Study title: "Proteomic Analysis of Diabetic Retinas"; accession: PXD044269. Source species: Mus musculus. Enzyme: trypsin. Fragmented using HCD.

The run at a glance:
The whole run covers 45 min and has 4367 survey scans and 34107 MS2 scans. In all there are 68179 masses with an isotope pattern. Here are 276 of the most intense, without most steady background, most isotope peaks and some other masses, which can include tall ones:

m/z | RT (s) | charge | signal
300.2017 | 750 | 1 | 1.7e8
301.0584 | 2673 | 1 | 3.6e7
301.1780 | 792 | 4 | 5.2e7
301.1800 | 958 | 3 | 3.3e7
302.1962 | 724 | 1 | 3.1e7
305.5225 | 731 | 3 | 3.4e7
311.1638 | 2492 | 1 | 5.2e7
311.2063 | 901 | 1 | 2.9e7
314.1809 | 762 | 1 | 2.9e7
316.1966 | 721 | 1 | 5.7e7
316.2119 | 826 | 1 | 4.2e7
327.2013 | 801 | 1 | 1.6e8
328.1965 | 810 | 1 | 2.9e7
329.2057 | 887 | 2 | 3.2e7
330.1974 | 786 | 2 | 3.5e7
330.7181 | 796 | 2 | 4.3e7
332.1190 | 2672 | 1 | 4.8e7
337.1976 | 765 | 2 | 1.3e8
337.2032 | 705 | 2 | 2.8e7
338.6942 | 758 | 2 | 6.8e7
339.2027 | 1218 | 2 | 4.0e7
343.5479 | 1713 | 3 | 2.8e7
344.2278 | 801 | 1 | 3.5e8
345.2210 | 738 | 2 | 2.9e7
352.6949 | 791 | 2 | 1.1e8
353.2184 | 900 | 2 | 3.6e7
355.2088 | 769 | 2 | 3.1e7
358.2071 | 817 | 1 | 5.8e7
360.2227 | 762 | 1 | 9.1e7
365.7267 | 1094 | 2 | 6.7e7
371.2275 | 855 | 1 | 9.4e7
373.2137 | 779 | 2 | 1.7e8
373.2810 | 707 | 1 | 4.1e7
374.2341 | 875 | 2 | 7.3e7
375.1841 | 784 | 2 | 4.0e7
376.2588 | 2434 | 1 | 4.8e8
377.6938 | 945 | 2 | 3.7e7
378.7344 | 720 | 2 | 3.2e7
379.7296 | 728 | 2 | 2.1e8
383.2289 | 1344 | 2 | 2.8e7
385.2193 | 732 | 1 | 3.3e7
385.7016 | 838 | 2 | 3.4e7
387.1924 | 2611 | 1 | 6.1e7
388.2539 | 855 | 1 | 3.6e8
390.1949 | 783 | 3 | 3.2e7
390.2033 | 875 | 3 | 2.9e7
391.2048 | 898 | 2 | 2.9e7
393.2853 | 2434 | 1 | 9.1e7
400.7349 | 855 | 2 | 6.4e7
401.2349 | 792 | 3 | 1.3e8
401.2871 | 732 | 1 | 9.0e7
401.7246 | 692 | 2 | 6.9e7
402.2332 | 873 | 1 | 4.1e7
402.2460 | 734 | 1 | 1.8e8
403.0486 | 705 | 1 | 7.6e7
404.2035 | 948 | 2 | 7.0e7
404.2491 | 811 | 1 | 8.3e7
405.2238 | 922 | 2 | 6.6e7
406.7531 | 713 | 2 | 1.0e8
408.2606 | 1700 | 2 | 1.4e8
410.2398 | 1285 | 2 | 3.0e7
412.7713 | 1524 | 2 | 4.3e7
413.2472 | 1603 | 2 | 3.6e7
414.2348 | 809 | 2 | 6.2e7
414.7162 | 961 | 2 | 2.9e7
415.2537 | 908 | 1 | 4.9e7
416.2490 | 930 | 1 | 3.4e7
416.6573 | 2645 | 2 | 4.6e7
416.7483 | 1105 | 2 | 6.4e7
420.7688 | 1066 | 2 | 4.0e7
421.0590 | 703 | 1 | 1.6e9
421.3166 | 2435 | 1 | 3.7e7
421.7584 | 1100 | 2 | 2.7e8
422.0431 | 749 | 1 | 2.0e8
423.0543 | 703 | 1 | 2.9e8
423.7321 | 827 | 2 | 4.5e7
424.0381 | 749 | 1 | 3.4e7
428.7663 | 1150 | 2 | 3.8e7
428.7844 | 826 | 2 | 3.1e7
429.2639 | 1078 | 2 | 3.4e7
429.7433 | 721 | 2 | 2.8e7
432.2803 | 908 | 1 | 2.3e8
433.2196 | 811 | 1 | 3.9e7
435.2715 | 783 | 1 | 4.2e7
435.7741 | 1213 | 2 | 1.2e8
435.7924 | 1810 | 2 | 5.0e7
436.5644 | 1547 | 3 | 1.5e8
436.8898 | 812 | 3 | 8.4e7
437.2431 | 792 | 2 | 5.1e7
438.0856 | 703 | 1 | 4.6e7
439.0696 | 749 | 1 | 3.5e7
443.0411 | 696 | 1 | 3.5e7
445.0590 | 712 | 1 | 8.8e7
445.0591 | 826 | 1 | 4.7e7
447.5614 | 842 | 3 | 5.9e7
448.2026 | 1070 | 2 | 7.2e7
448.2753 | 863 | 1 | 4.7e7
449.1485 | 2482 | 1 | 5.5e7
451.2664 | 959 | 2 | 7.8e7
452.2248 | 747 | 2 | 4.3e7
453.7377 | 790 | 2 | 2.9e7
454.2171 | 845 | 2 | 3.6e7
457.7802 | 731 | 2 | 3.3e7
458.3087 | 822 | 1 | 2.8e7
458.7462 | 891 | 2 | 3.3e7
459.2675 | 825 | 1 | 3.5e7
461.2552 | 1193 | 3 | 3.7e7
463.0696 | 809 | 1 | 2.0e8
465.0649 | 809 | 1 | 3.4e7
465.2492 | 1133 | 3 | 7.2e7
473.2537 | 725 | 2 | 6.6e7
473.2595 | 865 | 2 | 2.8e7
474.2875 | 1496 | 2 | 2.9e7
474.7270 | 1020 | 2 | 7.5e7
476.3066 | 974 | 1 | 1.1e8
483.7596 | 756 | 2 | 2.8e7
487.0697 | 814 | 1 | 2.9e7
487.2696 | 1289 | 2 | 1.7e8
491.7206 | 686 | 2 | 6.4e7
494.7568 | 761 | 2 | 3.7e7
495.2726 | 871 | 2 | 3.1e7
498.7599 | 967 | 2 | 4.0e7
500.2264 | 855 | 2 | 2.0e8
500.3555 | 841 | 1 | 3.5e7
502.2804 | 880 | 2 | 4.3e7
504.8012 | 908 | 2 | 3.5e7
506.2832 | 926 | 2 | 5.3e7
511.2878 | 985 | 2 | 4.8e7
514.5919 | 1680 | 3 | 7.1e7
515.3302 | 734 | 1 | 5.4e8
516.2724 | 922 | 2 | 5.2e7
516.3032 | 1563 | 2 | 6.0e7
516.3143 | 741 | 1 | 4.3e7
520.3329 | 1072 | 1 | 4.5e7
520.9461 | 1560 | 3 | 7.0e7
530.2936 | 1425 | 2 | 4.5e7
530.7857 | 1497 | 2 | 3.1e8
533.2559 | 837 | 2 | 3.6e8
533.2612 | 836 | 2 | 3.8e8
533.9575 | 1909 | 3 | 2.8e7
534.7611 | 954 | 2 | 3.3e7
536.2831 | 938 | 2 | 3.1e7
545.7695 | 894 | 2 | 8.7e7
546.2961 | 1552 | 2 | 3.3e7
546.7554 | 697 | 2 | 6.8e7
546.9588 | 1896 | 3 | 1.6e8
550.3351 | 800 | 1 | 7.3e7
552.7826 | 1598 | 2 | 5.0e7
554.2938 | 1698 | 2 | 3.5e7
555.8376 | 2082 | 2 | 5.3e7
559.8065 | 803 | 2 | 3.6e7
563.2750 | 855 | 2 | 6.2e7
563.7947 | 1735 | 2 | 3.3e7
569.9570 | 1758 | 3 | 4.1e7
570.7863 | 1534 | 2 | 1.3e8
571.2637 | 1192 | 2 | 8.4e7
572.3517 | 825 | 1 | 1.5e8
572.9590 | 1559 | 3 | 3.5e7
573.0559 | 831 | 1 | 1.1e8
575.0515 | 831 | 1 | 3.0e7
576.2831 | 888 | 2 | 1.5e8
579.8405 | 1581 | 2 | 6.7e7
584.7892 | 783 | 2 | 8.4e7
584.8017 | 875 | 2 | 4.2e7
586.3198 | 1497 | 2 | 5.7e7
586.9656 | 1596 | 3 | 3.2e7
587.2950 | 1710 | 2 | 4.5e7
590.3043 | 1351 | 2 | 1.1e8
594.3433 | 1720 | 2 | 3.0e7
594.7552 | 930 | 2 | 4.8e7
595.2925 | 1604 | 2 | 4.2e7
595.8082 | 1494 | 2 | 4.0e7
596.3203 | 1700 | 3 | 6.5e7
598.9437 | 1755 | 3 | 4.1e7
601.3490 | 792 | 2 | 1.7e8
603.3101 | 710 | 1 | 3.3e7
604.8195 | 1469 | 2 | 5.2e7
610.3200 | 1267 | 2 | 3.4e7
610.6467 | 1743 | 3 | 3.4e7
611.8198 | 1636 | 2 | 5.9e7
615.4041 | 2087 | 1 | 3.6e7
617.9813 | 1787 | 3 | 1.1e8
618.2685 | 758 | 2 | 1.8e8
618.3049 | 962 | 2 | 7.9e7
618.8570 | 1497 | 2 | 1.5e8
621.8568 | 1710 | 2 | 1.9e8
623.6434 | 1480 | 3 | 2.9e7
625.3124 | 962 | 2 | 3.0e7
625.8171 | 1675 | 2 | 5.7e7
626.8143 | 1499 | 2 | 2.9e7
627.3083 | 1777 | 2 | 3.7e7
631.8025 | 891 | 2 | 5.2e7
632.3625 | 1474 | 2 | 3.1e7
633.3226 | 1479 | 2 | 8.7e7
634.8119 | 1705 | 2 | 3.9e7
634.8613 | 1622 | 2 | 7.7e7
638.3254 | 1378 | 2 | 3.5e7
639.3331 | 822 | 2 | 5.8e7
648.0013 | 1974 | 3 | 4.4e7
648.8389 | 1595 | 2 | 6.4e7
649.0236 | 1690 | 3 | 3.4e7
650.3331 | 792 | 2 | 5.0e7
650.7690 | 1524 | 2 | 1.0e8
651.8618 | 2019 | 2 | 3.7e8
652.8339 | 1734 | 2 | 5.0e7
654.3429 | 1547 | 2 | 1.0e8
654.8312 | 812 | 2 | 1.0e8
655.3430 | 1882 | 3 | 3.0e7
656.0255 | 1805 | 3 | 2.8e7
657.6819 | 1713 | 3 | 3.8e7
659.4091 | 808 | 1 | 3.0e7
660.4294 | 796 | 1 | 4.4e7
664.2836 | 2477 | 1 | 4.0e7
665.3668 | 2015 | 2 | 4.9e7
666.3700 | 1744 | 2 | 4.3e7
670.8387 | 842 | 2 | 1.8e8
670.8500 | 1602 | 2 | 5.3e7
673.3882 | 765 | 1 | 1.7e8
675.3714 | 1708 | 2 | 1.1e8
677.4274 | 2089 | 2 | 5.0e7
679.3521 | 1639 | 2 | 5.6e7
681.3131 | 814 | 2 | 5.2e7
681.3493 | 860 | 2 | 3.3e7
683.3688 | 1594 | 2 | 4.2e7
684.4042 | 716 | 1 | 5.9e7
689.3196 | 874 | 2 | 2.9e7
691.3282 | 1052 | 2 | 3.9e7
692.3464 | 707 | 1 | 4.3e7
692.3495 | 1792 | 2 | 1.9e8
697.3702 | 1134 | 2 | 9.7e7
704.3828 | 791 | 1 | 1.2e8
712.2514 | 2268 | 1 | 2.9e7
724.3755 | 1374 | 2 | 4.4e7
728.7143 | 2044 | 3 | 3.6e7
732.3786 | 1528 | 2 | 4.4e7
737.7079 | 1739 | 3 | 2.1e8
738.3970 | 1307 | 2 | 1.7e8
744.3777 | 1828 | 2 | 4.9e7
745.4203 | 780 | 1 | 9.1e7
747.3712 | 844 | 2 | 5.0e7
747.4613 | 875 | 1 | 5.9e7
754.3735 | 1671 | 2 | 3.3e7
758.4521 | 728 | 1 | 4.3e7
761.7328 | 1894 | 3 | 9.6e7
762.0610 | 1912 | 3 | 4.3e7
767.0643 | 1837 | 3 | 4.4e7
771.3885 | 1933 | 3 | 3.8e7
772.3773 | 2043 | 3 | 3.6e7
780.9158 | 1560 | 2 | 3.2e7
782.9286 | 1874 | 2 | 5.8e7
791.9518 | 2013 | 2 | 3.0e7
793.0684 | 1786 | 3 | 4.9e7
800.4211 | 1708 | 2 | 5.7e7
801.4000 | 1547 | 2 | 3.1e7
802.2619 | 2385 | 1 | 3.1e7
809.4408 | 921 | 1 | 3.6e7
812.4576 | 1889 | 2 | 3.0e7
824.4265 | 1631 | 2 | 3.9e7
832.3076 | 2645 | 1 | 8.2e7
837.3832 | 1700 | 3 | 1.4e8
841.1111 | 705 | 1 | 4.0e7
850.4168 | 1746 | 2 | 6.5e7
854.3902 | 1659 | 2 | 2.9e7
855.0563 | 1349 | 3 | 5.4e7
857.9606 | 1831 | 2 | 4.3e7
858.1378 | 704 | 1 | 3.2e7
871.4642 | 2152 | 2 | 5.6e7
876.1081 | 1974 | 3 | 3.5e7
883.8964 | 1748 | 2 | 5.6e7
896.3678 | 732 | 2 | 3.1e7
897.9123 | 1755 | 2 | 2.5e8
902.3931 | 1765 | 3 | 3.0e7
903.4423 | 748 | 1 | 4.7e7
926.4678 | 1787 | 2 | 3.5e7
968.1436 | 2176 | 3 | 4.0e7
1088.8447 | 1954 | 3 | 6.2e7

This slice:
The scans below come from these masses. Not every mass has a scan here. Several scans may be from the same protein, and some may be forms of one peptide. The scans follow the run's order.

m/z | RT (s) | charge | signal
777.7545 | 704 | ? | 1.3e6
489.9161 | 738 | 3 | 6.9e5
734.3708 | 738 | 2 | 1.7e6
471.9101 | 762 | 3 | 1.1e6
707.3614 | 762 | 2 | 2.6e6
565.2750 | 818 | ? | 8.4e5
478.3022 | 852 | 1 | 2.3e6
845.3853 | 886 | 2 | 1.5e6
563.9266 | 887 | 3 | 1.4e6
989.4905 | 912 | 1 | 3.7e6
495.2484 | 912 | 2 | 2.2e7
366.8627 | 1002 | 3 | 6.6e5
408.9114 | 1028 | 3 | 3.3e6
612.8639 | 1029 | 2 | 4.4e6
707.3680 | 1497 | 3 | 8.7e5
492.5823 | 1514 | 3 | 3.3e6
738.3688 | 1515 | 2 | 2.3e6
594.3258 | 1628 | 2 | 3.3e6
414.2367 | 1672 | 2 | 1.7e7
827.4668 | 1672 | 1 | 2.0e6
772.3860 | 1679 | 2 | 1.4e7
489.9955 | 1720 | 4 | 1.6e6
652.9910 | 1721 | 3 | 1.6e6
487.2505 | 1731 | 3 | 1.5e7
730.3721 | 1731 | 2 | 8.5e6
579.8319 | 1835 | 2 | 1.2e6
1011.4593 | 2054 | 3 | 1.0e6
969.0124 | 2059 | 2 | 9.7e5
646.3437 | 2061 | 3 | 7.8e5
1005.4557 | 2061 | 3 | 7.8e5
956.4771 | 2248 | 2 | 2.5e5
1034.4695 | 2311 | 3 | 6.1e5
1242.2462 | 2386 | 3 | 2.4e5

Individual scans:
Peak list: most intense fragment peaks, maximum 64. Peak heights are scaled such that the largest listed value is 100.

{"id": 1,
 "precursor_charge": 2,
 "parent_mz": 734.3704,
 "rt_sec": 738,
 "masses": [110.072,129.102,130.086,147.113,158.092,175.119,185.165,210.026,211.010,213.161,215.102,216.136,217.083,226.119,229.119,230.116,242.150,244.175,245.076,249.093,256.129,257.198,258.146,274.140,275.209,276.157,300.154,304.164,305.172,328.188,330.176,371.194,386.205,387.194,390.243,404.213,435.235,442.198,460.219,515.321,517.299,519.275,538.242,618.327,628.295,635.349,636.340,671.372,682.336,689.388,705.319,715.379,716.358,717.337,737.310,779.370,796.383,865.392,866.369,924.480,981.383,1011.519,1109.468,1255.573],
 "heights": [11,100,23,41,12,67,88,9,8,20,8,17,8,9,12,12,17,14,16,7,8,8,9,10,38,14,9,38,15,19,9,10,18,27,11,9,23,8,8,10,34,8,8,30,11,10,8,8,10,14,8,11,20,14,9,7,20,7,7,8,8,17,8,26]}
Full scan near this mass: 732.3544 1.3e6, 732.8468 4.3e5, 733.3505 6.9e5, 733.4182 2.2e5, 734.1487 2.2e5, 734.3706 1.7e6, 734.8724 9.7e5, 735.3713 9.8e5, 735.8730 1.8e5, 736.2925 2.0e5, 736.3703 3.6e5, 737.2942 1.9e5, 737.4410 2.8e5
Sequence: IVDESKNYEDKK
Est. probability: 99%
Alternative assignments: none
Peak identities:
| m/z | ion |
|---|---|
| 129.102 | y1-H2O |
| 130.086 | y1-NH3 |
| 147.113 | y1 |
| 185.165 | a2 |
| 213.161 | b2 |
| 257.198 | y2-H2O |
| 275.209 | y2 |
| 328.188 | b3 |
| 330.176 | int(SKN) |
| 519.275 | y4 |
| 628.295 | y10^2 |
| 682.336 | y5 |
| 779.370 | y6-NH3 |
| 796.383 | y6 |
| 924.480 | y7 |
| 1011.519 | y8 |
| 1255.573 | y10 |

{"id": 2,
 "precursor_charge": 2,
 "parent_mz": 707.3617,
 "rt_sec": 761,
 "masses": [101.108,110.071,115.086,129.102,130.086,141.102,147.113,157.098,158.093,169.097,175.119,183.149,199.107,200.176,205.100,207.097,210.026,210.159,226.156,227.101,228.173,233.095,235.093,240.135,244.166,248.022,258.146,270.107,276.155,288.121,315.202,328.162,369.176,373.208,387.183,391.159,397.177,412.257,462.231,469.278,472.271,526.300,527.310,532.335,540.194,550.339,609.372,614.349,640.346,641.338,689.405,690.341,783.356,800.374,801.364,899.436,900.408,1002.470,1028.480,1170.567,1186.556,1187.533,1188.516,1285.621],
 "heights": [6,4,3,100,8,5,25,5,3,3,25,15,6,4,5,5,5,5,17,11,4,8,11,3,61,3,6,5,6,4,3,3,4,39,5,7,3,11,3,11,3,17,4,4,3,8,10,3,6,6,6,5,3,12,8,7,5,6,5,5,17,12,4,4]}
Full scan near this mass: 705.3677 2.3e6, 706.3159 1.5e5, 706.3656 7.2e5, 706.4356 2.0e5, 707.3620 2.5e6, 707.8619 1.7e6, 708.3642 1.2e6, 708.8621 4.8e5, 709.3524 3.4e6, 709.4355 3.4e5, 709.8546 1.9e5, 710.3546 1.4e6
Sequence: KVGTEVC(cam)NGGPAPK
Est. probability: 99%
Alternative assignments: none
Peak identities:
| m/z | ion |
|---|---|
| 101.108 | a1 |
| 129.102 | y1-H2O |
| 130.086 | y1-NH3 |
| 147.113 | y1 |
| 200.176 | a2 |
| 210.159 | b2-H2O |
| 226.156 | y2-H2O |
| 228.173 | b2 |
| 240.135 | int(VGT-H2O) |
| 244.166 | y2 |
| 258.146 | int(VGT) |
| 270.107 | int(GTE-H2O) |
| 288.121 | int(GTE) |
| 315.202 | y3 |
| 412.257 | y4 |
| 469.278 | y5 |
| 526.300 | y6 |
| 614.349 | b6 |
| 640.346 | y7 |
| 783.356 | y8-NH3 |
| 800.374 | y8 |
| 899.436 | y9 |
| 1002.470 | b10 |
| 1028.480 | y10 |
| 1170.567 | b12 |
| 1186.556 | y12 |
| 1285.621 | y13 |

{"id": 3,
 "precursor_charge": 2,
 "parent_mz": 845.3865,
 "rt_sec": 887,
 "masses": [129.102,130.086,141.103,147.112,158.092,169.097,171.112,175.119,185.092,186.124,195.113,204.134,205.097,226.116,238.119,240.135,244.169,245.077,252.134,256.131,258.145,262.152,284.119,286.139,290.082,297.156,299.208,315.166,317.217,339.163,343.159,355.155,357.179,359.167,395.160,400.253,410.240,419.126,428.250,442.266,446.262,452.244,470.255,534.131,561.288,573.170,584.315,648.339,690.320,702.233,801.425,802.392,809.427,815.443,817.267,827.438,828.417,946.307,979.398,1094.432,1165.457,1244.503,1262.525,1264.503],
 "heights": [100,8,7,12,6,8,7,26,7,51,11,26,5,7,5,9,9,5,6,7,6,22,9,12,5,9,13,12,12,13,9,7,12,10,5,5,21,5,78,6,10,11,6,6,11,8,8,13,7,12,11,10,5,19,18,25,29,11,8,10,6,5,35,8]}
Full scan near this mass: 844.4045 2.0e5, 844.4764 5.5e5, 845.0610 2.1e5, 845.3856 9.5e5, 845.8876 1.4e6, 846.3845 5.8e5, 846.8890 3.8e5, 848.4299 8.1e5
Sequence: LGKEPADC(cam)EEDELGK
Est. probability: 99%
Alternative assignments: none
Peak identities:
| m/z | ion |
|---|---|
| 129.102 | y1-H2O |
| 130.086 | y1-NH3 |
| 147.112 | y1 |
| 171.112 | b2 |
| 186.124 | y2-H2O |
| 204.134 | y2 |
| 297.156 | int(GKE-H2O) |
| 299.208 | b3 |
| 315.166 | int(GKE) |
| 317.217 | y3 |
| 400.253 | a4 |
| 410.240 | b4-H2O |
| 428.250 | b4 |
| 446.262 | y4 |
| 561.288 | y5 |
| 690.320 | y6 |
| 979.398 | y8 |
| 1094.432 | y9 |
| 1165.457 | y10 |
| 1244.503 | b11 |
| 1262.525 | y11 |

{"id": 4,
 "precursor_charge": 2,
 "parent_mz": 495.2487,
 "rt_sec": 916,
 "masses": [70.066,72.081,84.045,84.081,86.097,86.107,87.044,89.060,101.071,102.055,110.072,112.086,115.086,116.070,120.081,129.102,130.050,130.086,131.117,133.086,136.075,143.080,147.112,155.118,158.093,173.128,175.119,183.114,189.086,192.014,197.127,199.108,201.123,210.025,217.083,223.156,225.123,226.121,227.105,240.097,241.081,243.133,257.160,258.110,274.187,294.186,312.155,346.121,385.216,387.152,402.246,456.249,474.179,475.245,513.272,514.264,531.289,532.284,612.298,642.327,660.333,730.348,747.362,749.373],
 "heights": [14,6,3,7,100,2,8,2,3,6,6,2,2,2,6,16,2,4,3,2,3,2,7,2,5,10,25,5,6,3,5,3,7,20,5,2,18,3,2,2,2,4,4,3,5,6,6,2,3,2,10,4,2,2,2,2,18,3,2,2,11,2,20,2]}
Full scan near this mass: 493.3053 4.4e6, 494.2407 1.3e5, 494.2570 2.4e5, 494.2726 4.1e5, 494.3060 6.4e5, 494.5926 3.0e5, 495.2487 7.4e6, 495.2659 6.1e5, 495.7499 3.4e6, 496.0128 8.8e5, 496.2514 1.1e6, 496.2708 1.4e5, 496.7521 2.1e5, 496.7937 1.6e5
Sequence: (ac)-SLSEEQVR
Est. probability: 99%
Alternative assignments: none
Peak identities:
| m/z | ion |
|---|---|
| 72.081 | Imm-V |
| 84.045 | Imm-E-H2O |
| 86.097 | Imm-L/I |
| 101.071 | Imm-Q |
| 102.055 | a1 |
| 112.086 | Imm-R-NH3 |
| 130.050 | b1 |
| 158.093 | y1-NH3 |
| 173.128 | int(LS-CO) |
| 175.119 | y1 |
| 183.114 | int(LS-H2O) |
| 189.086 | int(SE-CO) |
| 201.123 | int(LS) |
| 217.083 | int(SE) |
| 225.123 | b2-H2O |
| 240.097 | int(EQ-H2O) |
| 243.133 | b2 |
| 257.160 | y2-NH3 |
| 258.110 | int(EQ) |
| 274.187 | y2 |
| 312.155 | b3-H2O |
| 346.121 | int(SEE) |
| 385.216 | y3-NH3 |
| 387.152 | int(EEQ) |
| 402.246 | y3 |
| 474.179 | int(SEEQ) |
| 513.272 | y4-H2O |
| 514.264 | y4-NH3 |
| 531.289 | y4 |
| 660.333 | y5 |
| 747.362 | y6 |

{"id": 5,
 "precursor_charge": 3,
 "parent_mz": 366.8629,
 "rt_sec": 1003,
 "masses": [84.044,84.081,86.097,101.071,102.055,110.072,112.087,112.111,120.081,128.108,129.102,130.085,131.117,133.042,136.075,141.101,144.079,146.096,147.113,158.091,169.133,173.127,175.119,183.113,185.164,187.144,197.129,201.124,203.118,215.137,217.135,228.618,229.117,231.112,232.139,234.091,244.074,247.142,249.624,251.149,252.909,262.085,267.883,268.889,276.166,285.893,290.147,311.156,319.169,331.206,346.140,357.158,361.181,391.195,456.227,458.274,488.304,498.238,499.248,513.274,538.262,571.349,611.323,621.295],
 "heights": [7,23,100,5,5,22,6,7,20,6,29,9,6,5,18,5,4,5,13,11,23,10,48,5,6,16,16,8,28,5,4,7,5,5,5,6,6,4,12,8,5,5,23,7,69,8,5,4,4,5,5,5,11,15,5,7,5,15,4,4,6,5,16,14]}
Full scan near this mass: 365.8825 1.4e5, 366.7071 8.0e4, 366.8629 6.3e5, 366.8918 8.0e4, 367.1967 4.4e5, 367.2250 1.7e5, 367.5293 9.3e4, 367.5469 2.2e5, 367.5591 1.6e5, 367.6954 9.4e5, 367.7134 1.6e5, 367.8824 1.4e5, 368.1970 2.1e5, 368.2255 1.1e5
Sequence: LC(cam)TILHADR
Est. probability: 98%
Alternative assignments: none
Peak identities:
| m/z | ion |
|---|---|
| 86.097 | Imm-L/I |
| 110.072 | Imm-H |
| 112.087 | Imm-R-NH3 |
| 133.042 | Imm-C(cam) |
| 158.091 | y1-NH3 |
| 175.119 | y1 |
| 249.624 | y4^2 |
| 290.147 | y2 |
| 357.158 | b3-H2O |
| 361.181 | y3 |
| 498.238 | y4 |
| 611.323 | y5 |

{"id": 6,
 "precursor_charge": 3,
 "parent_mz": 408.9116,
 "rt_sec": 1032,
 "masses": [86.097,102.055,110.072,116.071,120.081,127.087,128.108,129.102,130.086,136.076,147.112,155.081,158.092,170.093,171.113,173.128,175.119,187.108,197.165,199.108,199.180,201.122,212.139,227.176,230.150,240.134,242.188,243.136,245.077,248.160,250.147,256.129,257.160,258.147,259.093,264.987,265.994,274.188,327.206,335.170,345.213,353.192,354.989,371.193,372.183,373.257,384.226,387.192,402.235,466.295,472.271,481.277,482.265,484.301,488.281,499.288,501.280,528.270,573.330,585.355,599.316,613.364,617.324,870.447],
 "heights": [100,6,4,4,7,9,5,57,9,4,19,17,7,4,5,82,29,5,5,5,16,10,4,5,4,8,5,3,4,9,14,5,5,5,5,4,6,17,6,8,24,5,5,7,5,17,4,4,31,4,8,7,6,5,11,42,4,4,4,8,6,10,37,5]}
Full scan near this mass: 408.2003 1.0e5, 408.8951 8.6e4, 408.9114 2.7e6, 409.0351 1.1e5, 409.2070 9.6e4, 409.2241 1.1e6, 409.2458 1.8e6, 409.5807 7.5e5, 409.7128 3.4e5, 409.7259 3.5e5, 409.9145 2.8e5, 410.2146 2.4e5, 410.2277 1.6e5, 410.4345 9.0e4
Sequence: ILKEELPGPTK
Est. probability: 99%
Alternative assignments: none
Peak identities:
| m/z | ion |
|---|---|
| 86.097 | Imm-L/I |
| 102.055 | Imm-E |
| 116.071 | y2-NH3^2 |
| 127.087 | int(PG-CO) |
| 129.102 | y1-H2O |
| 130.086 | y1-NH3 |
| 147.112 | y1 |
| 155.081 | int(PG) |
| 171.113 | int(PT-CO) |
| 199.108 | int(PT) |
| 199.180 | a2 |
| 227.176 | b2 |
| 230.150 | y2-H2O |
| 240.134 | int(KE-H2O) |
| 242.188 | int(LK) |
| 248.160 | y2 |
| 250.147 | y5^2 |
| 256.129 | int(GPT) |
| 258.147 | int(KE) |
| 259.093 | int(EE) |
| 327.206 | y3-H2O |
| 345.213 | y3 |
| 384.226 | y4-H2O |
| 402.235 | y4 |
| 481.277 | y5-H2O |
| 482.265 | y5-NH3 |
| 499.288 | y5 |
| 870.447 | y8 |

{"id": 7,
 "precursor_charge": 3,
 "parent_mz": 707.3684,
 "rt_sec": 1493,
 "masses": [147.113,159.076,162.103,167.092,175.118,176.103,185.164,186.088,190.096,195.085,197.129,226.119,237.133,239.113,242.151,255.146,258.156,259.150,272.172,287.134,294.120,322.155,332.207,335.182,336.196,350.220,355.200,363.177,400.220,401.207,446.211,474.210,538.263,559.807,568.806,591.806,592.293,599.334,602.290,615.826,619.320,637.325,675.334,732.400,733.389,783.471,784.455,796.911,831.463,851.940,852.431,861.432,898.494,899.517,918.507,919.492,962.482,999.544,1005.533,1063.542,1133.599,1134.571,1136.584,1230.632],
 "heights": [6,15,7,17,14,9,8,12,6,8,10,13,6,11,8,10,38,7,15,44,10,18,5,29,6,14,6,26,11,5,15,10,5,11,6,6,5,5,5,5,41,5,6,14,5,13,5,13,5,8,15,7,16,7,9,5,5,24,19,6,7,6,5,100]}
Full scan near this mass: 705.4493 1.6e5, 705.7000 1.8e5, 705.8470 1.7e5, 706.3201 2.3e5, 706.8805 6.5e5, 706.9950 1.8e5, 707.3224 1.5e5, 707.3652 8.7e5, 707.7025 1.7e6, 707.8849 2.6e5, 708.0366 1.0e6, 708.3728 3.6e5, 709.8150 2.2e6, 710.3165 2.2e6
Sequence: TGQLQPAGHPQSSVLPSYPR
Est. probability: 99%
Alternative assignments: none
Peak identities:
| m/z | ion |
|---|---|
| 159.076 | b2 |
| 175.118 | y1 |
| 186.088 | int(GQ) |
| 226.119 | int(QP) |
| 242.151 | int(QL) |
| 255.146 | y2-NH3 |
| 272.172 | y2 |
| 287.134 | b3 |
| 363.177 | int(HPQ) |
| 400.220 | b4 |
| 602.290 | y5-NH3 |
| 615.826 | y11^2 |
| 619.320 | y5 |
| 732.400 | y6 |
| 796.911 | y15^2 |
| 831.463 | y7 |
| 851.940 | y16-H2O^2 |
| 852.431 | y16-NH3^2 |
| 918.507 | y8 |
| 1005.533 | y9 |
| 1133.599 | y10 |
| 1230.632 | y11 |

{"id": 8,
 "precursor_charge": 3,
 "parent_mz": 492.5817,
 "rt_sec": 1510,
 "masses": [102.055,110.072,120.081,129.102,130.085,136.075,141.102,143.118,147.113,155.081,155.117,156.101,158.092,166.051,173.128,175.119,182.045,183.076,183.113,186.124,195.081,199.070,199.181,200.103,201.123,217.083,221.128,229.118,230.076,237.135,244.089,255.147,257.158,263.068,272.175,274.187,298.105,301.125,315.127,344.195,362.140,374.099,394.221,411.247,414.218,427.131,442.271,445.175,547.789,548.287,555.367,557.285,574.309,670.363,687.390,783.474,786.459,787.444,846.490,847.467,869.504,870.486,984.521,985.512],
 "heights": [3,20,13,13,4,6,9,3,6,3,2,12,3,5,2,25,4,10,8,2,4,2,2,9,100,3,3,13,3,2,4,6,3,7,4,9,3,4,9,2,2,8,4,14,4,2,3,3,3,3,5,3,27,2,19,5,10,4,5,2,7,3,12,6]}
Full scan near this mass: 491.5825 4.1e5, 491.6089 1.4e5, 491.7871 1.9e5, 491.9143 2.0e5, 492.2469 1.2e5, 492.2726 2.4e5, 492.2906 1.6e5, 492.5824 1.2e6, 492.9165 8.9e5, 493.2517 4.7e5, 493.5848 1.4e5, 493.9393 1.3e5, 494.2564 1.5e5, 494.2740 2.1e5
Sequence: DIAQDM(ox)VLYHVR
Est. probability: 99%
Alternative assignments: none
Peak identities:
| m/z | ion |
|---|---|
| 110.072 | Imm-H |
| 136.075 | Imm-Y |
| 158.092 | y1-NH3 |
| 175.119 | y1 |
| 200.103 | int(AQ) |
| 201.123 | a2 |
| 229.118 | b2 |
| 237.135 | int(HV) |
| 257.158 | y2-NH3 |
| 263.068 | int(DM(ox)) |
| 274.187 | y2 |
| 315.127 | int(AQD) |
| 344.195 | y5^2 |
| 362.140 | int(DM(ox)V) |
| 394.221 | y3-NH3 |
| 411.247 | y3 |
| 557.285 | y4-NH3 |
| 574.309 | y4 |
| 670.363 | y5-NH3 |
| 687.390 | y5 |
| 786.459 | y6 |
| 984.521 | y8-CH4SO |

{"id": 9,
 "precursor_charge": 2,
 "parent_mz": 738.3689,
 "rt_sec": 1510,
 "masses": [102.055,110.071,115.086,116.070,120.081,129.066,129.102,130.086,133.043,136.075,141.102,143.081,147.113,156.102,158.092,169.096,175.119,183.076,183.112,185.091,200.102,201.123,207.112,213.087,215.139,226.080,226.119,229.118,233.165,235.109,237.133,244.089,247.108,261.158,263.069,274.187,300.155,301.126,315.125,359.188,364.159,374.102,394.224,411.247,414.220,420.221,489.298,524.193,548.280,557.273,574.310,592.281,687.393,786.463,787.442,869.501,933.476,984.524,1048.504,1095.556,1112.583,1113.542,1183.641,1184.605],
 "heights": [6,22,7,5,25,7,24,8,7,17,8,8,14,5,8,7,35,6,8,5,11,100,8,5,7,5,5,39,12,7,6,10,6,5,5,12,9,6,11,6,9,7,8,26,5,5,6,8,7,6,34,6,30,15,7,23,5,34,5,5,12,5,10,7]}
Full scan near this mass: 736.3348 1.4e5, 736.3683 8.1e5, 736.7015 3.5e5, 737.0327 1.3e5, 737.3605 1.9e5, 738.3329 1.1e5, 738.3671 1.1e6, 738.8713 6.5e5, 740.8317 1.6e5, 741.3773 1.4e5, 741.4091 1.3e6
The same neutral mass as scan 8, in a different charge state and at about the same time. Shared peaks include scan 8's b2, y1, y2, y3, y4, y5 and y6.
Sequence: DIAQDM(ox)VLYHVR
Est. probability: 99%
Alternative assignments: none
Peak identities:
| m/z | ion |
|---|---|
| 110.071 | Imm-H |
| 136.075 | Imm-Y |
| 158.092 | y1-NH3 |
| 175.119 | y1 |
| 200.102 | int(AQ) |
| 201.123 | a2 |
| 229.118 | b2 |
| 237.133 | int(HV) |
| 263.069 | int(DM(ox)) |
| 274.187 | y2 |
| 300.155 | b3 |
| 394.224 | y3-NH3 |
| 411.247 | y3 |
| 574.310 | y4 |
| 687.393 | y5 |
| 786.463 | y6 |
| 869.501 | y7-CH4SO |
| 984.524 | y8-CH4SO |
| 1112.583 | y9-CH4SO |

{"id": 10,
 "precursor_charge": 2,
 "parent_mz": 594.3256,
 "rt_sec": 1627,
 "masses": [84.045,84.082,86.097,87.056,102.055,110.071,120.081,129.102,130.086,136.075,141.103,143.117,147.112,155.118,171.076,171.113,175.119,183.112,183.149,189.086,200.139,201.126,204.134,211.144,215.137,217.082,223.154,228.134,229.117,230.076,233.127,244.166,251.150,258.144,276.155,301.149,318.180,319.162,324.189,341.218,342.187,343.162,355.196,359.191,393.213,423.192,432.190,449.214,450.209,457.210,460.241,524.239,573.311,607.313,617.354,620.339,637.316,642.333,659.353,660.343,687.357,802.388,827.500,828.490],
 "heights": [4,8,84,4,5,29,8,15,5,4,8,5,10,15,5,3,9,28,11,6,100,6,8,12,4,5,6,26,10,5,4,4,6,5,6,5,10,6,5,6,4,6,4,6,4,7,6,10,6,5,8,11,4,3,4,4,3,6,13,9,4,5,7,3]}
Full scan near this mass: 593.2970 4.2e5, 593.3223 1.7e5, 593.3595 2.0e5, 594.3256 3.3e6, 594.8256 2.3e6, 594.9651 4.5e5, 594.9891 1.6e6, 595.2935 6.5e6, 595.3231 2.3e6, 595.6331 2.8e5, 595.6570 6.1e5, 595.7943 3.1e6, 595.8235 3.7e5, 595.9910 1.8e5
Sequence: NILSTPIMNGK
Est. probability: 99%
Alternative assignments: none
Peak identities:
| m/z | ion |
|---|---|
| 84.082 | Imm-K-NH3 |
| 86.097 | Imm-L/I |
| 87.056 | a1 |
| 129.102 | y1-H2O |
| 130.086 | y1-NH3 |
| 147.112 | y1 |
| 171.076 | int(ST-H2O) |
| 183.149 | int(PI-CO) |
| 189.086 | int(ST) |
| 200.139 | a2 |
| 204.134 | y2 |
| 211.144 | int(PI) |
| 228.134 | b2 |
| 301.149 | y3-NH3 |
| 318.180 | y3 |
| 324.189 | b3-NH3 |
| 341.218 | b3 |
| 432.190 | y4-NH3 |
| 449.214 | y4 |
| 642.333 | y6-NH3 |
| 659.353 | y6 |

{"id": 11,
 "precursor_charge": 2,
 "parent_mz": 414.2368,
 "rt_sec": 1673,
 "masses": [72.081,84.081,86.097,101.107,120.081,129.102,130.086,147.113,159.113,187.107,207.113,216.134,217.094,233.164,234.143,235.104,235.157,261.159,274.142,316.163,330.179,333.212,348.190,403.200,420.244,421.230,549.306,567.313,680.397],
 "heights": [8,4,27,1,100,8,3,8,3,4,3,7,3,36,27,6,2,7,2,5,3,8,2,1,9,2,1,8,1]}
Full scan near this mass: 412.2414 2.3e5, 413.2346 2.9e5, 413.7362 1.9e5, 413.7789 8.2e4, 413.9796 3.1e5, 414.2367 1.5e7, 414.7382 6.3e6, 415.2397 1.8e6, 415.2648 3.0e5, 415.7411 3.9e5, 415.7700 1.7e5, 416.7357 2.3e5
Sequence: FLFSVSK
Est. probability: 99%
Alternative assignments: none
Peak identities:
| m/z | ion |
|---|---|
| 72.081 | Imm-V |
| 84.081 | Imm-K-NH3 |
| 86.097 | Imm-L/I |
| 101.107 | Imm-K |
| 120.081 | Imm-F |
| 129.102 | y1-H2O |
| 130.086 | y1-NH3 |
| 147.113 | y1 |
| 159.113 | int(SV-CO) |
| 187.107 | int(SV) |
| 216.134 | y2-H2O |
| 233.164 | a2 |
| 234.143 | y2 |
| 261.159 | b2 |
| 274.142 | int(SVS) |
| 330.179 | int(LFS-H2O) |
| 333.212 | y3 |
| 348.190 | int(LFS) |
| 420.244 | y4 |
| 549.306 | y5-H2O |
| 567.313 | y5 |
| 680.397 | y6 |

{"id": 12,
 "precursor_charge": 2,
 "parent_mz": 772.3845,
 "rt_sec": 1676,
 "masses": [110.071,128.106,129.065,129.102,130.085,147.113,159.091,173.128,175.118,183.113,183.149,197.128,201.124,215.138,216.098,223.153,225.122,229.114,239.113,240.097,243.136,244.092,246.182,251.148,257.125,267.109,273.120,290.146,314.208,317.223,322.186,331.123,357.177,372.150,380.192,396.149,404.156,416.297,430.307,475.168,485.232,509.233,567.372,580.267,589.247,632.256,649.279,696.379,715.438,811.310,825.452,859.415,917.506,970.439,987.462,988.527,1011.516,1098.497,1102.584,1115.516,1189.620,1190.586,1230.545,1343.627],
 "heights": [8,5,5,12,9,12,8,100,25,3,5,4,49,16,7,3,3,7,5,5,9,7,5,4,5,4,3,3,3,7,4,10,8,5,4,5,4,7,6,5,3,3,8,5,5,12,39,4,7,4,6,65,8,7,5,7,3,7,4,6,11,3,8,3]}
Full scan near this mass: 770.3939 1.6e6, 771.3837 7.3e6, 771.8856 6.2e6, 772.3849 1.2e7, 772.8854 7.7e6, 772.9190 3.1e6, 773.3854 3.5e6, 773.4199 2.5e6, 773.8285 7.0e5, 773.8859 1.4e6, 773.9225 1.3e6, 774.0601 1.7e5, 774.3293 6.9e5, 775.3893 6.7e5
Sequence: TVLDQQPIPMMDR
Est. probability: 99%
Alternative assignments: none
Peak identities:
| m/z | ion |
|---|---|
| 173.128 | a2 |
| 175.118 | y1 |
| 183.113 | b2-H2O |
| 201.124 | b2 |
| 216.098 | int(DQ-CO) |
| 244.092 | int(DQ) |
| 257.125 | int(QQ) |
| 273.120 | y2-NH3 |
| 290.146 | y2 |
| 314.208 | b3 |
| 357.177 | int(LDQ) |
| 372.150 | int(DQQ) |
| 404.156 | y3-NH3 |
| 475.168 | int(PMMD) |
| 485.232 | y8-H2O^2 |
| 632.256 | y5-NH3 |
| 649.279 | y5 |
| 859.415 | y7 |
| 970.439 | y8-NH3 |
| 987.462 | y8 |
| 1098.497 | y9-NH3 |
| 1115.516 | y9 |
| 1230.545 | y10 |
| 1343.627 | y11 |

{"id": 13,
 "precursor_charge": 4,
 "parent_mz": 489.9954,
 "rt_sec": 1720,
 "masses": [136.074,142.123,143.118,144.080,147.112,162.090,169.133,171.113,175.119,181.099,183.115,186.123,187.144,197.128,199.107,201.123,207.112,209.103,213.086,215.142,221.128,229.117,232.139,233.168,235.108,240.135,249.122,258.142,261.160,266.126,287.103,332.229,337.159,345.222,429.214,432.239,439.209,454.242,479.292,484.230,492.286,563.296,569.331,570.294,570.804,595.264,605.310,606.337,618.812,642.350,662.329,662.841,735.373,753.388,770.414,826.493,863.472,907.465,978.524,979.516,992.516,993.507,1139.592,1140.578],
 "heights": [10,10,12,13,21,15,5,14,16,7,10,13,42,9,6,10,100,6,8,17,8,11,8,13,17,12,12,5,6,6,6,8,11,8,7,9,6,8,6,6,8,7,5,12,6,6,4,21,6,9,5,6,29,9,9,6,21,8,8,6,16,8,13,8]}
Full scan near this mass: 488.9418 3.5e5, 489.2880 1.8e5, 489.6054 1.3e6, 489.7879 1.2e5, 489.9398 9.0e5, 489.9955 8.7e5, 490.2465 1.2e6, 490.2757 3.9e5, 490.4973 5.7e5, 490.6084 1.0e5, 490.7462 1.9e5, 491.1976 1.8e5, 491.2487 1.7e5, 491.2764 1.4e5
Sequence: SFLDGNPTFAHQYFGKK
Est. probability: 99%
Alternative assignments: none
Peak identities:
| m/z | ion |
|---|---|
| 136.074 | Imm-Y |
| 147.112 | y1 |
| 207.112 | a2 |
| 235.108 | b2 |
| 332.229 | y3 |
| 337.159 | int(AHQ) |
| 454.242 | y7^2 |
| 479.292 | y4 |
| 484.230 | int(FAHQ) |
| 563.296 | y9^2 |
| 605.310 | y10-NH3^2 |
| 642.350 | y5 |
| 753.388 | y6-NH3 |
| 770.414 | y6 |
| 907.465 | y7 |
| 978.524 | y8 |
Likely also present: ITIFEKENFIGR, charge 3, m/z 489.61; its peaks: y1 175.119, y2 232.139, y3 345.222, y5 606.337, y6 735.373, y7 863.472, y8 992.516

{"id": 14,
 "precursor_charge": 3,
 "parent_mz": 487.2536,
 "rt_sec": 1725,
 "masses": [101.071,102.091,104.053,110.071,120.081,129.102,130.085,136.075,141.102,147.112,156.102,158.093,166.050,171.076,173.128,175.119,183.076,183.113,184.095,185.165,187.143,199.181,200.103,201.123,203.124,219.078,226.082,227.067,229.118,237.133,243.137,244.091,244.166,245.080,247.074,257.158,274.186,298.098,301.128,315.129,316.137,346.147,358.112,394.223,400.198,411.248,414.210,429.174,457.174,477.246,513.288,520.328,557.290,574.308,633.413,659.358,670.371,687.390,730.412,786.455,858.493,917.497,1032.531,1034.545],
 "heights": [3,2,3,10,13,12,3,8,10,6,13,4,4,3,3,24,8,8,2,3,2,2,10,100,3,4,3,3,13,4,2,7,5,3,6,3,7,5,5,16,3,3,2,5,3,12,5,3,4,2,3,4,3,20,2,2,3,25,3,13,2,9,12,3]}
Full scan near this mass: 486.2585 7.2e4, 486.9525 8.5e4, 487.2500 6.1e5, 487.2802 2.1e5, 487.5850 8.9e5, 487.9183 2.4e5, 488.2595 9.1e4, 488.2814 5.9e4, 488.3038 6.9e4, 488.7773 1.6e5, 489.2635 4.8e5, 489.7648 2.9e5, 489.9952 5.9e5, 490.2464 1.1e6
Against scan 9, this peptide measures about 15.98 Da lighter. Shared peaks include that scan's b2, y1, y2, y3, y4, y5 and y6.
Sequence: DIAQDMVLYHVR
Est. probability: 90%
Alternative assignments: none
Peak identities:
| m/z | ion |
|---|---|
| 101.071 | Imm-Q |
| 104.053 | Imm-M |
| 110.071 | Imm-H |
| 136.075 | Imm-Y |
| 158.093 | y1-NH3 |
| 175.119 | y1 |
| 200.103 | int(AQ) |
| 201.123 | a2 |
| 219.078 | int(DM-CO) |
| 229.118 | b2 |
| 237.133 | int(HV) |
| 244.091 | int(QD) |
| 247.074 | int(DM) |
| 257.158 | y2-NH3 |
| 274.186 | y2 |
| 301.128 | int(YH) |
| 315.129 | int(AQD) |
| 394.223 | y3-NH3 |
| 400.198 | int(YHV) |
| 411.248 | y3 |
| 414.210 | int(LYH) |
| 557.290 | y4-NH3 |
| 574.308 | y4 |
| 670.371 | y5-NH3 |
| 687.390 | y5 |
| 786.455 | y6 |
| 917.497 | y7 |
| 1032.531 | y8 |

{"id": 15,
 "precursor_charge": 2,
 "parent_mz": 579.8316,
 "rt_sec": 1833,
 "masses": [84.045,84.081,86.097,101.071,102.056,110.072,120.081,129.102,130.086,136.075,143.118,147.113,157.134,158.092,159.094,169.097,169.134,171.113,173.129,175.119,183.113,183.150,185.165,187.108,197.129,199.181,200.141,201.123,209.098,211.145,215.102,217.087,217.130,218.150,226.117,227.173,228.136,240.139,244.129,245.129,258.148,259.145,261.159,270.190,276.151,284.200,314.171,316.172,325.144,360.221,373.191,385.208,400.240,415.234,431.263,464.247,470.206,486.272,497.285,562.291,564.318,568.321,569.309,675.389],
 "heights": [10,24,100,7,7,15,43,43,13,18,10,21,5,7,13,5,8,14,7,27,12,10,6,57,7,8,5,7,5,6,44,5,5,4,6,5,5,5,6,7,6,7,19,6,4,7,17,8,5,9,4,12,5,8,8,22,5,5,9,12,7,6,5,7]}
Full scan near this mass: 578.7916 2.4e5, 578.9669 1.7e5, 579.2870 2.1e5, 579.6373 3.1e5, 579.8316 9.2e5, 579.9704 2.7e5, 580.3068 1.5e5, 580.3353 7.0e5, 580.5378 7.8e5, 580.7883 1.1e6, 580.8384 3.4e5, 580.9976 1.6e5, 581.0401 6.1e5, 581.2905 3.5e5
Sequence: DVVAVIMAVNK
Est. probability: 99%
Alternative assignments: none
Peak identities:
| m/z | ion |
|---|---|
| 84.081 | Imm-K-NH3 |
| 86.097 | Imm-L/I |
| 129.102 | y1-H2O |
| 130.086 | y1-NH3 |
| 147.113 | y1 |
| 187.108 | a2 |
| 215.102 | b2 |
| 244.129 | y2-NH3 |
| 261.159 | y2 |
| 314.171 | b3 |
| 360.221 | y3 |
| 385.208 | b4 |
| 415.234 | int(AVIM) |
| 431.263 | y4 |
| 562.291 | y5 |
| 675.389 | y6 |

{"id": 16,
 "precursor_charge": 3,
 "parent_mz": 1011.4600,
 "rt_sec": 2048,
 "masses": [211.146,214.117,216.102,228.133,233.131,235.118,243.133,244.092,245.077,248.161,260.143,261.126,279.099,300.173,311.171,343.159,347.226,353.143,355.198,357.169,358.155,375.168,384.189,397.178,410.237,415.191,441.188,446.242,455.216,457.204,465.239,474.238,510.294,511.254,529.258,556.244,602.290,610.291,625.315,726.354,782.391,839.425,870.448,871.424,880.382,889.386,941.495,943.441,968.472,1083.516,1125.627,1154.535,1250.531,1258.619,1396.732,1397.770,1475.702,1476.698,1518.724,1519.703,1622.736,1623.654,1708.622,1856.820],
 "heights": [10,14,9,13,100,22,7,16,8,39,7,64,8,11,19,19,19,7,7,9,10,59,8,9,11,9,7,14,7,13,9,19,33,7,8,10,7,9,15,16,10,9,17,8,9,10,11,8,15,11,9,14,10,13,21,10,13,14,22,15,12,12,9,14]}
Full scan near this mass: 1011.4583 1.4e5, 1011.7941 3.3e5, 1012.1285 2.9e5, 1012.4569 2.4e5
Sequence: M(ox)INVQDVAEC(cam)PHFSSFADELTDYVTK
Est. probability: 99%
Alternative assignments: none
Peak identities:
| m/z | ion |
|---|---|
| 214.117 | int(NV) |
| 228.133 | int(IN) |
| 233.131 | a2 |
| 235.118 | int(PH) |
| 243.133 | int(EL) |
| 244.092 | int(QD) |
| 245.077 | int(DE) |
| 248.161 | y2 |
| 261.126 | b2 |
| 279.099 | int(DY) |
| 311.171 | b3-CH4SO |
| 343.159 | int(VQD) |
| 347.226 | y3 |
| 375.168 | b3 |
| 410.237 | b4-CH4SO |
| 446.242 | a4 |
| 457.204 | b4-NH3 |
| 474.238 | b4 |
| 510.294 | y4 |
| 602.290 | b5 |
| 625.315 | y5 |
| 726.354 | y6 |
| 871.424 | y15-H2O^2 |
| 1083.516 | y9 |
| 1154.535 | y10 |
| 1475.702 | y13 |
| 1476.698 | y13 13C |
| 1622.736 | y14 |

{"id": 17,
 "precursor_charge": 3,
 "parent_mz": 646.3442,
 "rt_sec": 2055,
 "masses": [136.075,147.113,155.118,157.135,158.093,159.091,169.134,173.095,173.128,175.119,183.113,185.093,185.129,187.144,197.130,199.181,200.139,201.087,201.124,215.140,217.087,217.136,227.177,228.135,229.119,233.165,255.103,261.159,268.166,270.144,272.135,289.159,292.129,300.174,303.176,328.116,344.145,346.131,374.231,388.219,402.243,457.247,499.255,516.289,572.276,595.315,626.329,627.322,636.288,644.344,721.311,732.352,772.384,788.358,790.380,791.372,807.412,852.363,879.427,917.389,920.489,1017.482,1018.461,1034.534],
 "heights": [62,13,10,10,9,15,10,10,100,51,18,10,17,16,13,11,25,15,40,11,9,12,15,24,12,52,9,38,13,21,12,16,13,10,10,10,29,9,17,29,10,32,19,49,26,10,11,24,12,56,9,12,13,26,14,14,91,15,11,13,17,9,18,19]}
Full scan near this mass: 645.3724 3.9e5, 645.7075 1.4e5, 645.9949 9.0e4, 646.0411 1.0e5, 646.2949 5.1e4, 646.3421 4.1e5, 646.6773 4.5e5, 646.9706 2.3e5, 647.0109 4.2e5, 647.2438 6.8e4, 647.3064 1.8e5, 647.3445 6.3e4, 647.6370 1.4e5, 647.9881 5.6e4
Sequence: FLLAEESLNIYQNLNR
Est. probability: 99%
Alternative assignments: none
Peak identities:
| m/z | ion |
|---|---|
| 136.075 | Imm-Y |
| 157.135 | int(LA-CO) |
| 158.093 | y1-NH3 |
| 173.128 | int(SL-CO) |
| 175.119 | y1 |
| 183.113 | int(SL-H2O) |
| 185.129 | int(LA) |
| 200.139 | int(LN-CO) |
| 201.087 | int(AE) |
| 201.124 | int(SL) |
| 228.135 | int(LN) |
| 233.165 | a2 |
| 261.159 | b2 |
| 272.135 | y2-NH3 |
| 289.159 | y2 |
| 292.129 | int(YQ) |
| 402.243 | y3 |
| 499.255 | y4-NH3 |
| 516.289 | y4 |
| 627.322 | y5-NH3 |
| 644.344 | y5 |
| 772.384 | b7-H2O |
| 790.380 | y6-NH3 |
| 807.412 | y6 |
| 920.489 | y7 |
| 1034.534 | y8 |

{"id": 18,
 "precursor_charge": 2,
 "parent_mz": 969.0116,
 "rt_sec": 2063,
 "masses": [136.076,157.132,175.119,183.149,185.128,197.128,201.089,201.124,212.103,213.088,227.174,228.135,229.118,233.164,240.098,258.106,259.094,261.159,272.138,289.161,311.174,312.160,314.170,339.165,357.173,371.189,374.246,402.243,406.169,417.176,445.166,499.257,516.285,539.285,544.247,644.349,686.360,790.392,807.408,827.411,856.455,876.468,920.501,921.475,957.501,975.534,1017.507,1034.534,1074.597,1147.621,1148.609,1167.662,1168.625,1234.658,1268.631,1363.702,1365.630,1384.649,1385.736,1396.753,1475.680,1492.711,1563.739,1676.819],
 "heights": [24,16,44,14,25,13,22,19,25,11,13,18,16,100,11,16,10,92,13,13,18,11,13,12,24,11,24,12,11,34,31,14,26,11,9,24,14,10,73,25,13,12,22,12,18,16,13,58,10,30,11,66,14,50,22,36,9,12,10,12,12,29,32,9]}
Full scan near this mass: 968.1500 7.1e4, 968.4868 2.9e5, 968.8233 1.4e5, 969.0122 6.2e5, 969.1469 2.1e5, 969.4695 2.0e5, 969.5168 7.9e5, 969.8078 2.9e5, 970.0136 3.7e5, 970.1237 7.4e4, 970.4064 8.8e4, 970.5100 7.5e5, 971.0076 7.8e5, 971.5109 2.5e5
The same neutral mass as scan 17, in a different charge state and at about the same time. The peaks in common include scan 17's y1, y2, y3, y4, y5, y6, y7 and y8.
Sequence: FLLAEESLNIYQNLNR
Est. probability: 99%
Alternative assignments: none
Peak identities:
| m/z | ion |
|---|---|
| 136.076 | Imm-Y |
| 157.132 | int(LA-CO) |
| 175.119 | y1 |
| 185.128 | int(LA) |
| 201.124 | int(SL) |
| 227.174 | int(LL) |
| 228.135 | int(LN) |
| 233.164 | a2 |
| 259.094 | int(EE) |
| 261.159 | b2 |
| 272.138 | y2-NH3 |
| 289.161 | y2 |
| 314.170 | int(LAE) |
| 374.246 | b3 |
| 402.243 | y3 |
| 406.169 | int(YQN) |
| 499.257 | y4-NH3 |
| 516.285 | y4 |
| 644.349 | y5 |
| 790.392 | b7 |
| 807.408 | y6 |
| 920.501 | y7 |
| 1017.507 | b9 |
| 1034.534 | y8 |
| 1147.621 | y9 |
| 1234.658 | y10 |
| 1363.702 | y11 |
| 1492.711 | y12 |

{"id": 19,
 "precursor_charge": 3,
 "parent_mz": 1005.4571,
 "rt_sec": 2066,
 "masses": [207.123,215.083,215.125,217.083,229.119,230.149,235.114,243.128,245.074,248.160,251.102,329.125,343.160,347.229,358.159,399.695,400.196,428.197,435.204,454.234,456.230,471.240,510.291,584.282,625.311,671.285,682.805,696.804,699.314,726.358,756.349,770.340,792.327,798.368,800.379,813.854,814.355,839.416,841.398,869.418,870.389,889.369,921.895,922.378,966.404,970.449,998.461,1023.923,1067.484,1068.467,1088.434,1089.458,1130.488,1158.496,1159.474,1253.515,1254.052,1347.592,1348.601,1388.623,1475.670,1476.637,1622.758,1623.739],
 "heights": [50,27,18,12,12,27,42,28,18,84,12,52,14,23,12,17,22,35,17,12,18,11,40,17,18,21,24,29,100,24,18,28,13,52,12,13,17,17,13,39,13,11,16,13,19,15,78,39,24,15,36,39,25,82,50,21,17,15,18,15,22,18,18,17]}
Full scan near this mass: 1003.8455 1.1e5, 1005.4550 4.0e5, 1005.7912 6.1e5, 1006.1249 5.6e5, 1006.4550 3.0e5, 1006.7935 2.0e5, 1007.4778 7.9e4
Sequence: M(ox)INVQD(-h2o)VAEC(cam)PHFSSFADELTDYVTK
Est. probability: 45%
Alternative assignments: none
Peak identities:
| m/z | ion |
|---|---|
| 217.083 | int(TD) |
| 230.149 | y2-H2O |
| 248.160 | y2 |
| 347.229 | y3 |
| 358.159 | int(DEL) |
| 456.230 | b4-H2O |
| 510.291 | y4 |
| 584.282 | b5-H2O |
| 625.311 | y5 |
| 696.804 | b12^2 |
| 699.314 | b6 |
| 726.358 | y6 |
| 770.340 | b13^2 |
| 813.854 | b14^2 |
| 814.355 | b14^2 13C |
| 869.418 | b8 |
| 921.895 | b16-H2O^2 |
| 998.461 | b9 |
| 1130.488 | a10 |
| 1158.496 | b10 |
| 1475.670 | b13-CH4SO |
| 1622.758 | y14 |

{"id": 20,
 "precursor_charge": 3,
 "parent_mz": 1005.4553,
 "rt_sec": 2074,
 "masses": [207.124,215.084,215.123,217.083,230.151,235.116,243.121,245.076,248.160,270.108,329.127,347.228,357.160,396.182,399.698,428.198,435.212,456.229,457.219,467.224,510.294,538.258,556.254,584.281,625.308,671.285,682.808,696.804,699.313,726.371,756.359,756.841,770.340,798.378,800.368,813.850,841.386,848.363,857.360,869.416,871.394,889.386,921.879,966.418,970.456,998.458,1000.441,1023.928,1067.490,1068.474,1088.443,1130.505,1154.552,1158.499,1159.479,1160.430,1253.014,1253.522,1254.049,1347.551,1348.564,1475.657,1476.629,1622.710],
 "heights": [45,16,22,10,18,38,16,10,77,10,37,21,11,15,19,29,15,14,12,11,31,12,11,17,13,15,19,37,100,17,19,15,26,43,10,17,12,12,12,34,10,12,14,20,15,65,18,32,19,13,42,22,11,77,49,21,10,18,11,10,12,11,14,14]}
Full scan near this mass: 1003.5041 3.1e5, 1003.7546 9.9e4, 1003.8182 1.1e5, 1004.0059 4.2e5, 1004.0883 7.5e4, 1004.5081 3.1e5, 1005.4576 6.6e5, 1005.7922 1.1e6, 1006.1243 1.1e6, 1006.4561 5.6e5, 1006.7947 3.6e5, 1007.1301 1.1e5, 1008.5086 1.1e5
Sequence: unassigned

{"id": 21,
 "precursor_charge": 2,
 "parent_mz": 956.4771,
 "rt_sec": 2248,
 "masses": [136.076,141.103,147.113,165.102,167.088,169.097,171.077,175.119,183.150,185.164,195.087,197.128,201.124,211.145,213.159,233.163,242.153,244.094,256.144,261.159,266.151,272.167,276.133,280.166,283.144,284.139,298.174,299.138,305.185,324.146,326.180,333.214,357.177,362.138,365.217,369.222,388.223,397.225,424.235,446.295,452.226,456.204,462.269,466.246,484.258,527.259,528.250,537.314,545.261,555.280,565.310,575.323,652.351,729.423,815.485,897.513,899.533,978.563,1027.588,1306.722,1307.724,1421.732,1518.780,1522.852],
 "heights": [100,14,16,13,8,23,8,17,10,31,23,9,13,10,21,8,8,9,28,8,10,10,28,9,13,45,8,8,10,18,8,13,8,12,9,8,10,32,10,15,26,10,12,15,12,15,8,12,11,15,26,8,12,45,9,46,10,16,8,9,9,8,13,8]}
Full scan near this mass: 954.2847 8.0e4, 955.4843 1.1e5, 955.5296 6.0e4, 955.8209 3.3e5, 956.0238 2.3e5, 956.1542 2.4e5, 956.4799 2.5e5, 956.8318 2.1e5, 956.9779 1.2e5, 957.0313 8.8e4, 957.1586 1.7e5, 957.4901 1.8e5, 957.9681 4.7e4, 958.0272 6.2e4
Sequence: HGFNVAQTMFTLLM(ox)TGK
Est. probability: 90%
Alternative assignments: none
Peak identities:
| m/z | ion |
|---|---|
| 147.113 | y1 |
| 195.087 | b2 |
| 305.185 | y3 |
| 324.146 | b3-H2O |
| 388.223 | y4-CH4SO |
| 452.226 | y4 |
| 456.204 | b4 |
| 555.280 | b5 |
| 565.310 | y5 |

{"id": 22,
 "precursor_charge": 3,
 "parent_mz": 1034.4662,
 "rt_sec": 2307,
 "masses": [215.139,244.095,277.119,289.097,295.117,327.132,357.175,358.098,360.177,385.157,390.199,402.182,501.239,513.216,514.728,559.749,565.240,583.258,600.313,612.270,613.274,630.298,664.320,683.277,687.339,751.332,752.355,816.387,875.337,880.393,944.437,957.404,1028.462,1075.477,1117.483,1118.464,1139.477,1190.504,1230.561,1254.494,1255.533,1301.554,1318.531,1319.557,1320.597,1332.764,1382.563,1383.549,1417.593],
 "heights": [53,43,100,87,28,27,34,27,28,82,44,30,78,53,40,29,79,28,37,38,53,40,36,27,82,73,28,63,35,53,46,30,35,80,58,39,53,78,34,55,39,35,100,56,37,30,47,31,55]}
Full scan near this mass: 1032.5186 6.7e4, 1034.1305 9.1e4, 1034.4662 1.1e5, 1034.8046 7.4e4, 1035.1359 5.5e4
Sequence: ELC(cam)QVEESAALFELVQDMQESVNM(ox)ER selected as M+1
Est. probability: 65%
Alternative assignments: ELC(cam)QVEESAALFELVQ(deam)DMQESVNM(ox)ER - 25%
The extra dalton could be deamidation or an isotope peak.
Peak identities, assuming the first:
| m/z | ion |
|---|---|
| 215.139 | a2 |
| 357.175 | int(QVE) |
| 385.157 | b3-H2O |
| 390.199 | int(LFE) |
| 402.182 | int(LC(cam)Q) |
| 501.239 | y4-CH4SO |
| 513.216 | b4-H2O |
| 565.240 | y4 |
| 600.313 | y5-CH4SO |
| 612.270 | b5-H2O |
| 613.274 | b5-NH3 |
| 630.298 | b5 |
| 664.320 | y5 |
| 683.277 | y11-NH3^2 |
| 687.339 | y6-CH4SO |
| 751.332 | y6 |
| 816.387 | y7-CH4SO |
| 880.393 | y7 |
| 944.437 | y8-CH4SO |
| 957.404 | b8-H2O |
| 1028.462 | prec-NH3^3 |
| 1075.477 | y9-CH4SO |
| 1117.483 | b10 |
| 1139.477 | y9 |
| 1190.504 | y10-CH4SO |
| 1230.561 | b11 |
| 1254.494 | y10 |
| 1382.563 | y11 |

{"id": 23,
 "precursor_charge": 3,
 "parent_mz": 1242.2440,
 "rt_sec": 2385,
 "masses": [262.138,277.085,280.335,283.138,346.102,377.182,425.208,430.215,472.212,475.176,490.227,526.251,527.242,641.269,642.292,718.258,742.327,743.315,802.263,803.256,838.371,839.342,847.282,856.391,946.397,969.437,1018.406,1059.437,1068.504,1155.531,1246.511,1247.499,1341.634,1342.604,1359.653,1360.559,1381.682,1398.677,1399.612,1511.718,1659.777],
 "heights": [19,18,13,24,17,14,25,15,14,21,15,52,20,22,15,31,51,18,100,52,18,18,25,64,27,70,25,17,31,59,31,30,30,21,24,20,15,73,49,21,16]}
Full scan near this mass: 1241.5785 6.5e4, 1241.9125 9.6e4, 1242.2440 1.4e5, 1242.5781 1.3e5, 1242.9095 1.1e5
Sequence: DGKPFDDQDEVLM(ox)ESLTQFLGWSVLNTDTYDK selected as M+2
Est. probability: 90%
Alternative assignments: none
Peak identities:
| m/z | ion |
|---|---|
| 262.138 | y2 |
| 277.085 | int(M(ox)E) |
| 283.138 | b3-H2O |
| 377.182 | int(TQF) |
| 425.208 | y3 |
| 475.176 | int(PFDD) |
| 526.251 | y4 |
| 641.269 | y5 |
| 642.292 | b6-H2O |
| 718.258 | int(PFDDQD) |
| 742.327 | y6 |
| 838.371 | y7-H2O |
| 839.342 | y7-NH3 |
| 969.437 | y8 |
| 1018.406 | b9 |
| 1068.504 | y9 |
| 1155.531 | y10 |
| 1246.511 | b11 |
| 1341.634 | y11 |
| 1342.604 | b12-NH3 |
| 1398.677 | y12 |
| 1511.718 | y13 |

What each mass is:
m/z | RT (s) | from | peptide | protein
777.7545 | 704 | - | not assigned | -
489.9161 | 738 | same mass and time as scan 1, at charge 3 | IVDESKNYEDKK | Pde6b
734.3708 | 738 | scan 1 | IVDESKNYEDKK | Pde6b
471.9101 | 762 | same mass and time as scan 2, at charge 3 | KVGTEVC(cam)NGGPAPK | Pde6b
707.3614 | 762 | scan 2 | KVGTEVC(cam)NGGPAPK | Pde6b
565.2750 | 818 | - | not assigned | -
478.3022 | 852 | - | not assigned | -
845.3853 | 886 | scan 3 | LGKEPADC(cam)EEDELGK | Pde6b
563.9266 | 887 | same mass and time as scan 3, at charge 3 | LGKEPADC(cam)EEDELGK | Pde6b
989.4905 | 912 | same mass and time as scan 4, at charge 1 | (ac)-SLSEEQVR | Pde6b
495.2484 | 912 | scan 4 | (ac)-SLSEEQVR | Pde6b
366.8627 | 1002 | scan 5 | LC(cam)TILHADR | Pde6b
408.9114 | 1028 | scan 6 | ILKEELPGPTK | Pde6b
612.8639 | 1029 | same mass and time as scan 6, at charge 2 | ILKEELPGPTK | Pde6b
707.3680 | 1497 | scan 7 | TGQLQPAGHPQSSVLPSYPR | Rtbdn
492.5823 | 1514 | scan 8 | DIAQDM(ox)VLYHVR | Pde6b
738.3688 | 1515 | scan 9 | DIAQDM(ox)VLYHVR | Pde6b
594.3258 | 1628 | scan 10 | NILSTPIMNGK | Pde6b
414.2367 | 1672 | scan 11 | FLFSVSK | Pde6b
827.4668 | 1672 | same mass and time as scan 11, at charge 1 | FLFSVSK | Pde6b
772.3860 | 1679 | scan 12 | TVLDQQPIPMMDR | Pde6b
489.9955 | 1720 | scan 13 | SFLDGNPTFAHQYFGKK | Pde6b
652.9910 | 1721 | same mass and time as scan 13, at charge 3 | SFLDGNPTFAHQYFGKK | Pde6b
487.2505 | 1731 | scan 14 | DIAQDMVLYHVR | Pde6b
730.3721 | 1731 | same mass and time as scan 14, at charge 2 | DIAQDMVLYHVR | Pde6b
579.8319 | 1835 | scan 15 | DVVAVIMAVNK | Pde6b
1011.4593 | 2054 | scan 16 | M(ox)INVQDVAEC(cam)PHFSSFADELTDYVTK | Pde6b
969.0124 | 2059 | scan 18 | FLLAEESLNIYQNLNR | Pde6b
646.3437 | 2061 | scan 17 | FLLAEESLNIYQNLNR | Pde6b
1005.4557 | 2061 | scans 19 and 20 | M(ox)INVQD(-h2o)VAEC(cam)PHFSSFADELTDYVTK (only a guess) | Pde6b, if the peptide is right
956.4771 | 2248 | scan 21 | HGFNVAQTMFTLLM(ox)TGK | Pde6b
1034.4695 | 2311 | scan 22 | ELC(cam)QVEESAALFELVQDMQESVNM(ox)ER selected as M+1 (uncertain) | Pde6b
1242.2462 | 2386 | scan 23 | DGKPFDDQDEVLM(ox)ESLTQFLGWSVLNTDTYDK selected as M+2 | Pde6b

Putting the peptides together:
- Scans 1, 2, 3, 4, 5, 6, 8, 9, 10, 11, 12, 13, 14, 15, 16, 17, 18, 21, 22 and 23: 17 peptides of Rod cGMP-specific 3',5'-cyclic phosphodiesterase subunit beta (Pde6b, P23440). These scans cover residues 2-26, 49-74, 83-91, 148-195, 406-437, 446-457, 473-498, 543-549, 561-577, 635-650, 682-693, 749-761 and 836-849 of its 856 residues. Scan 19 may belong here too.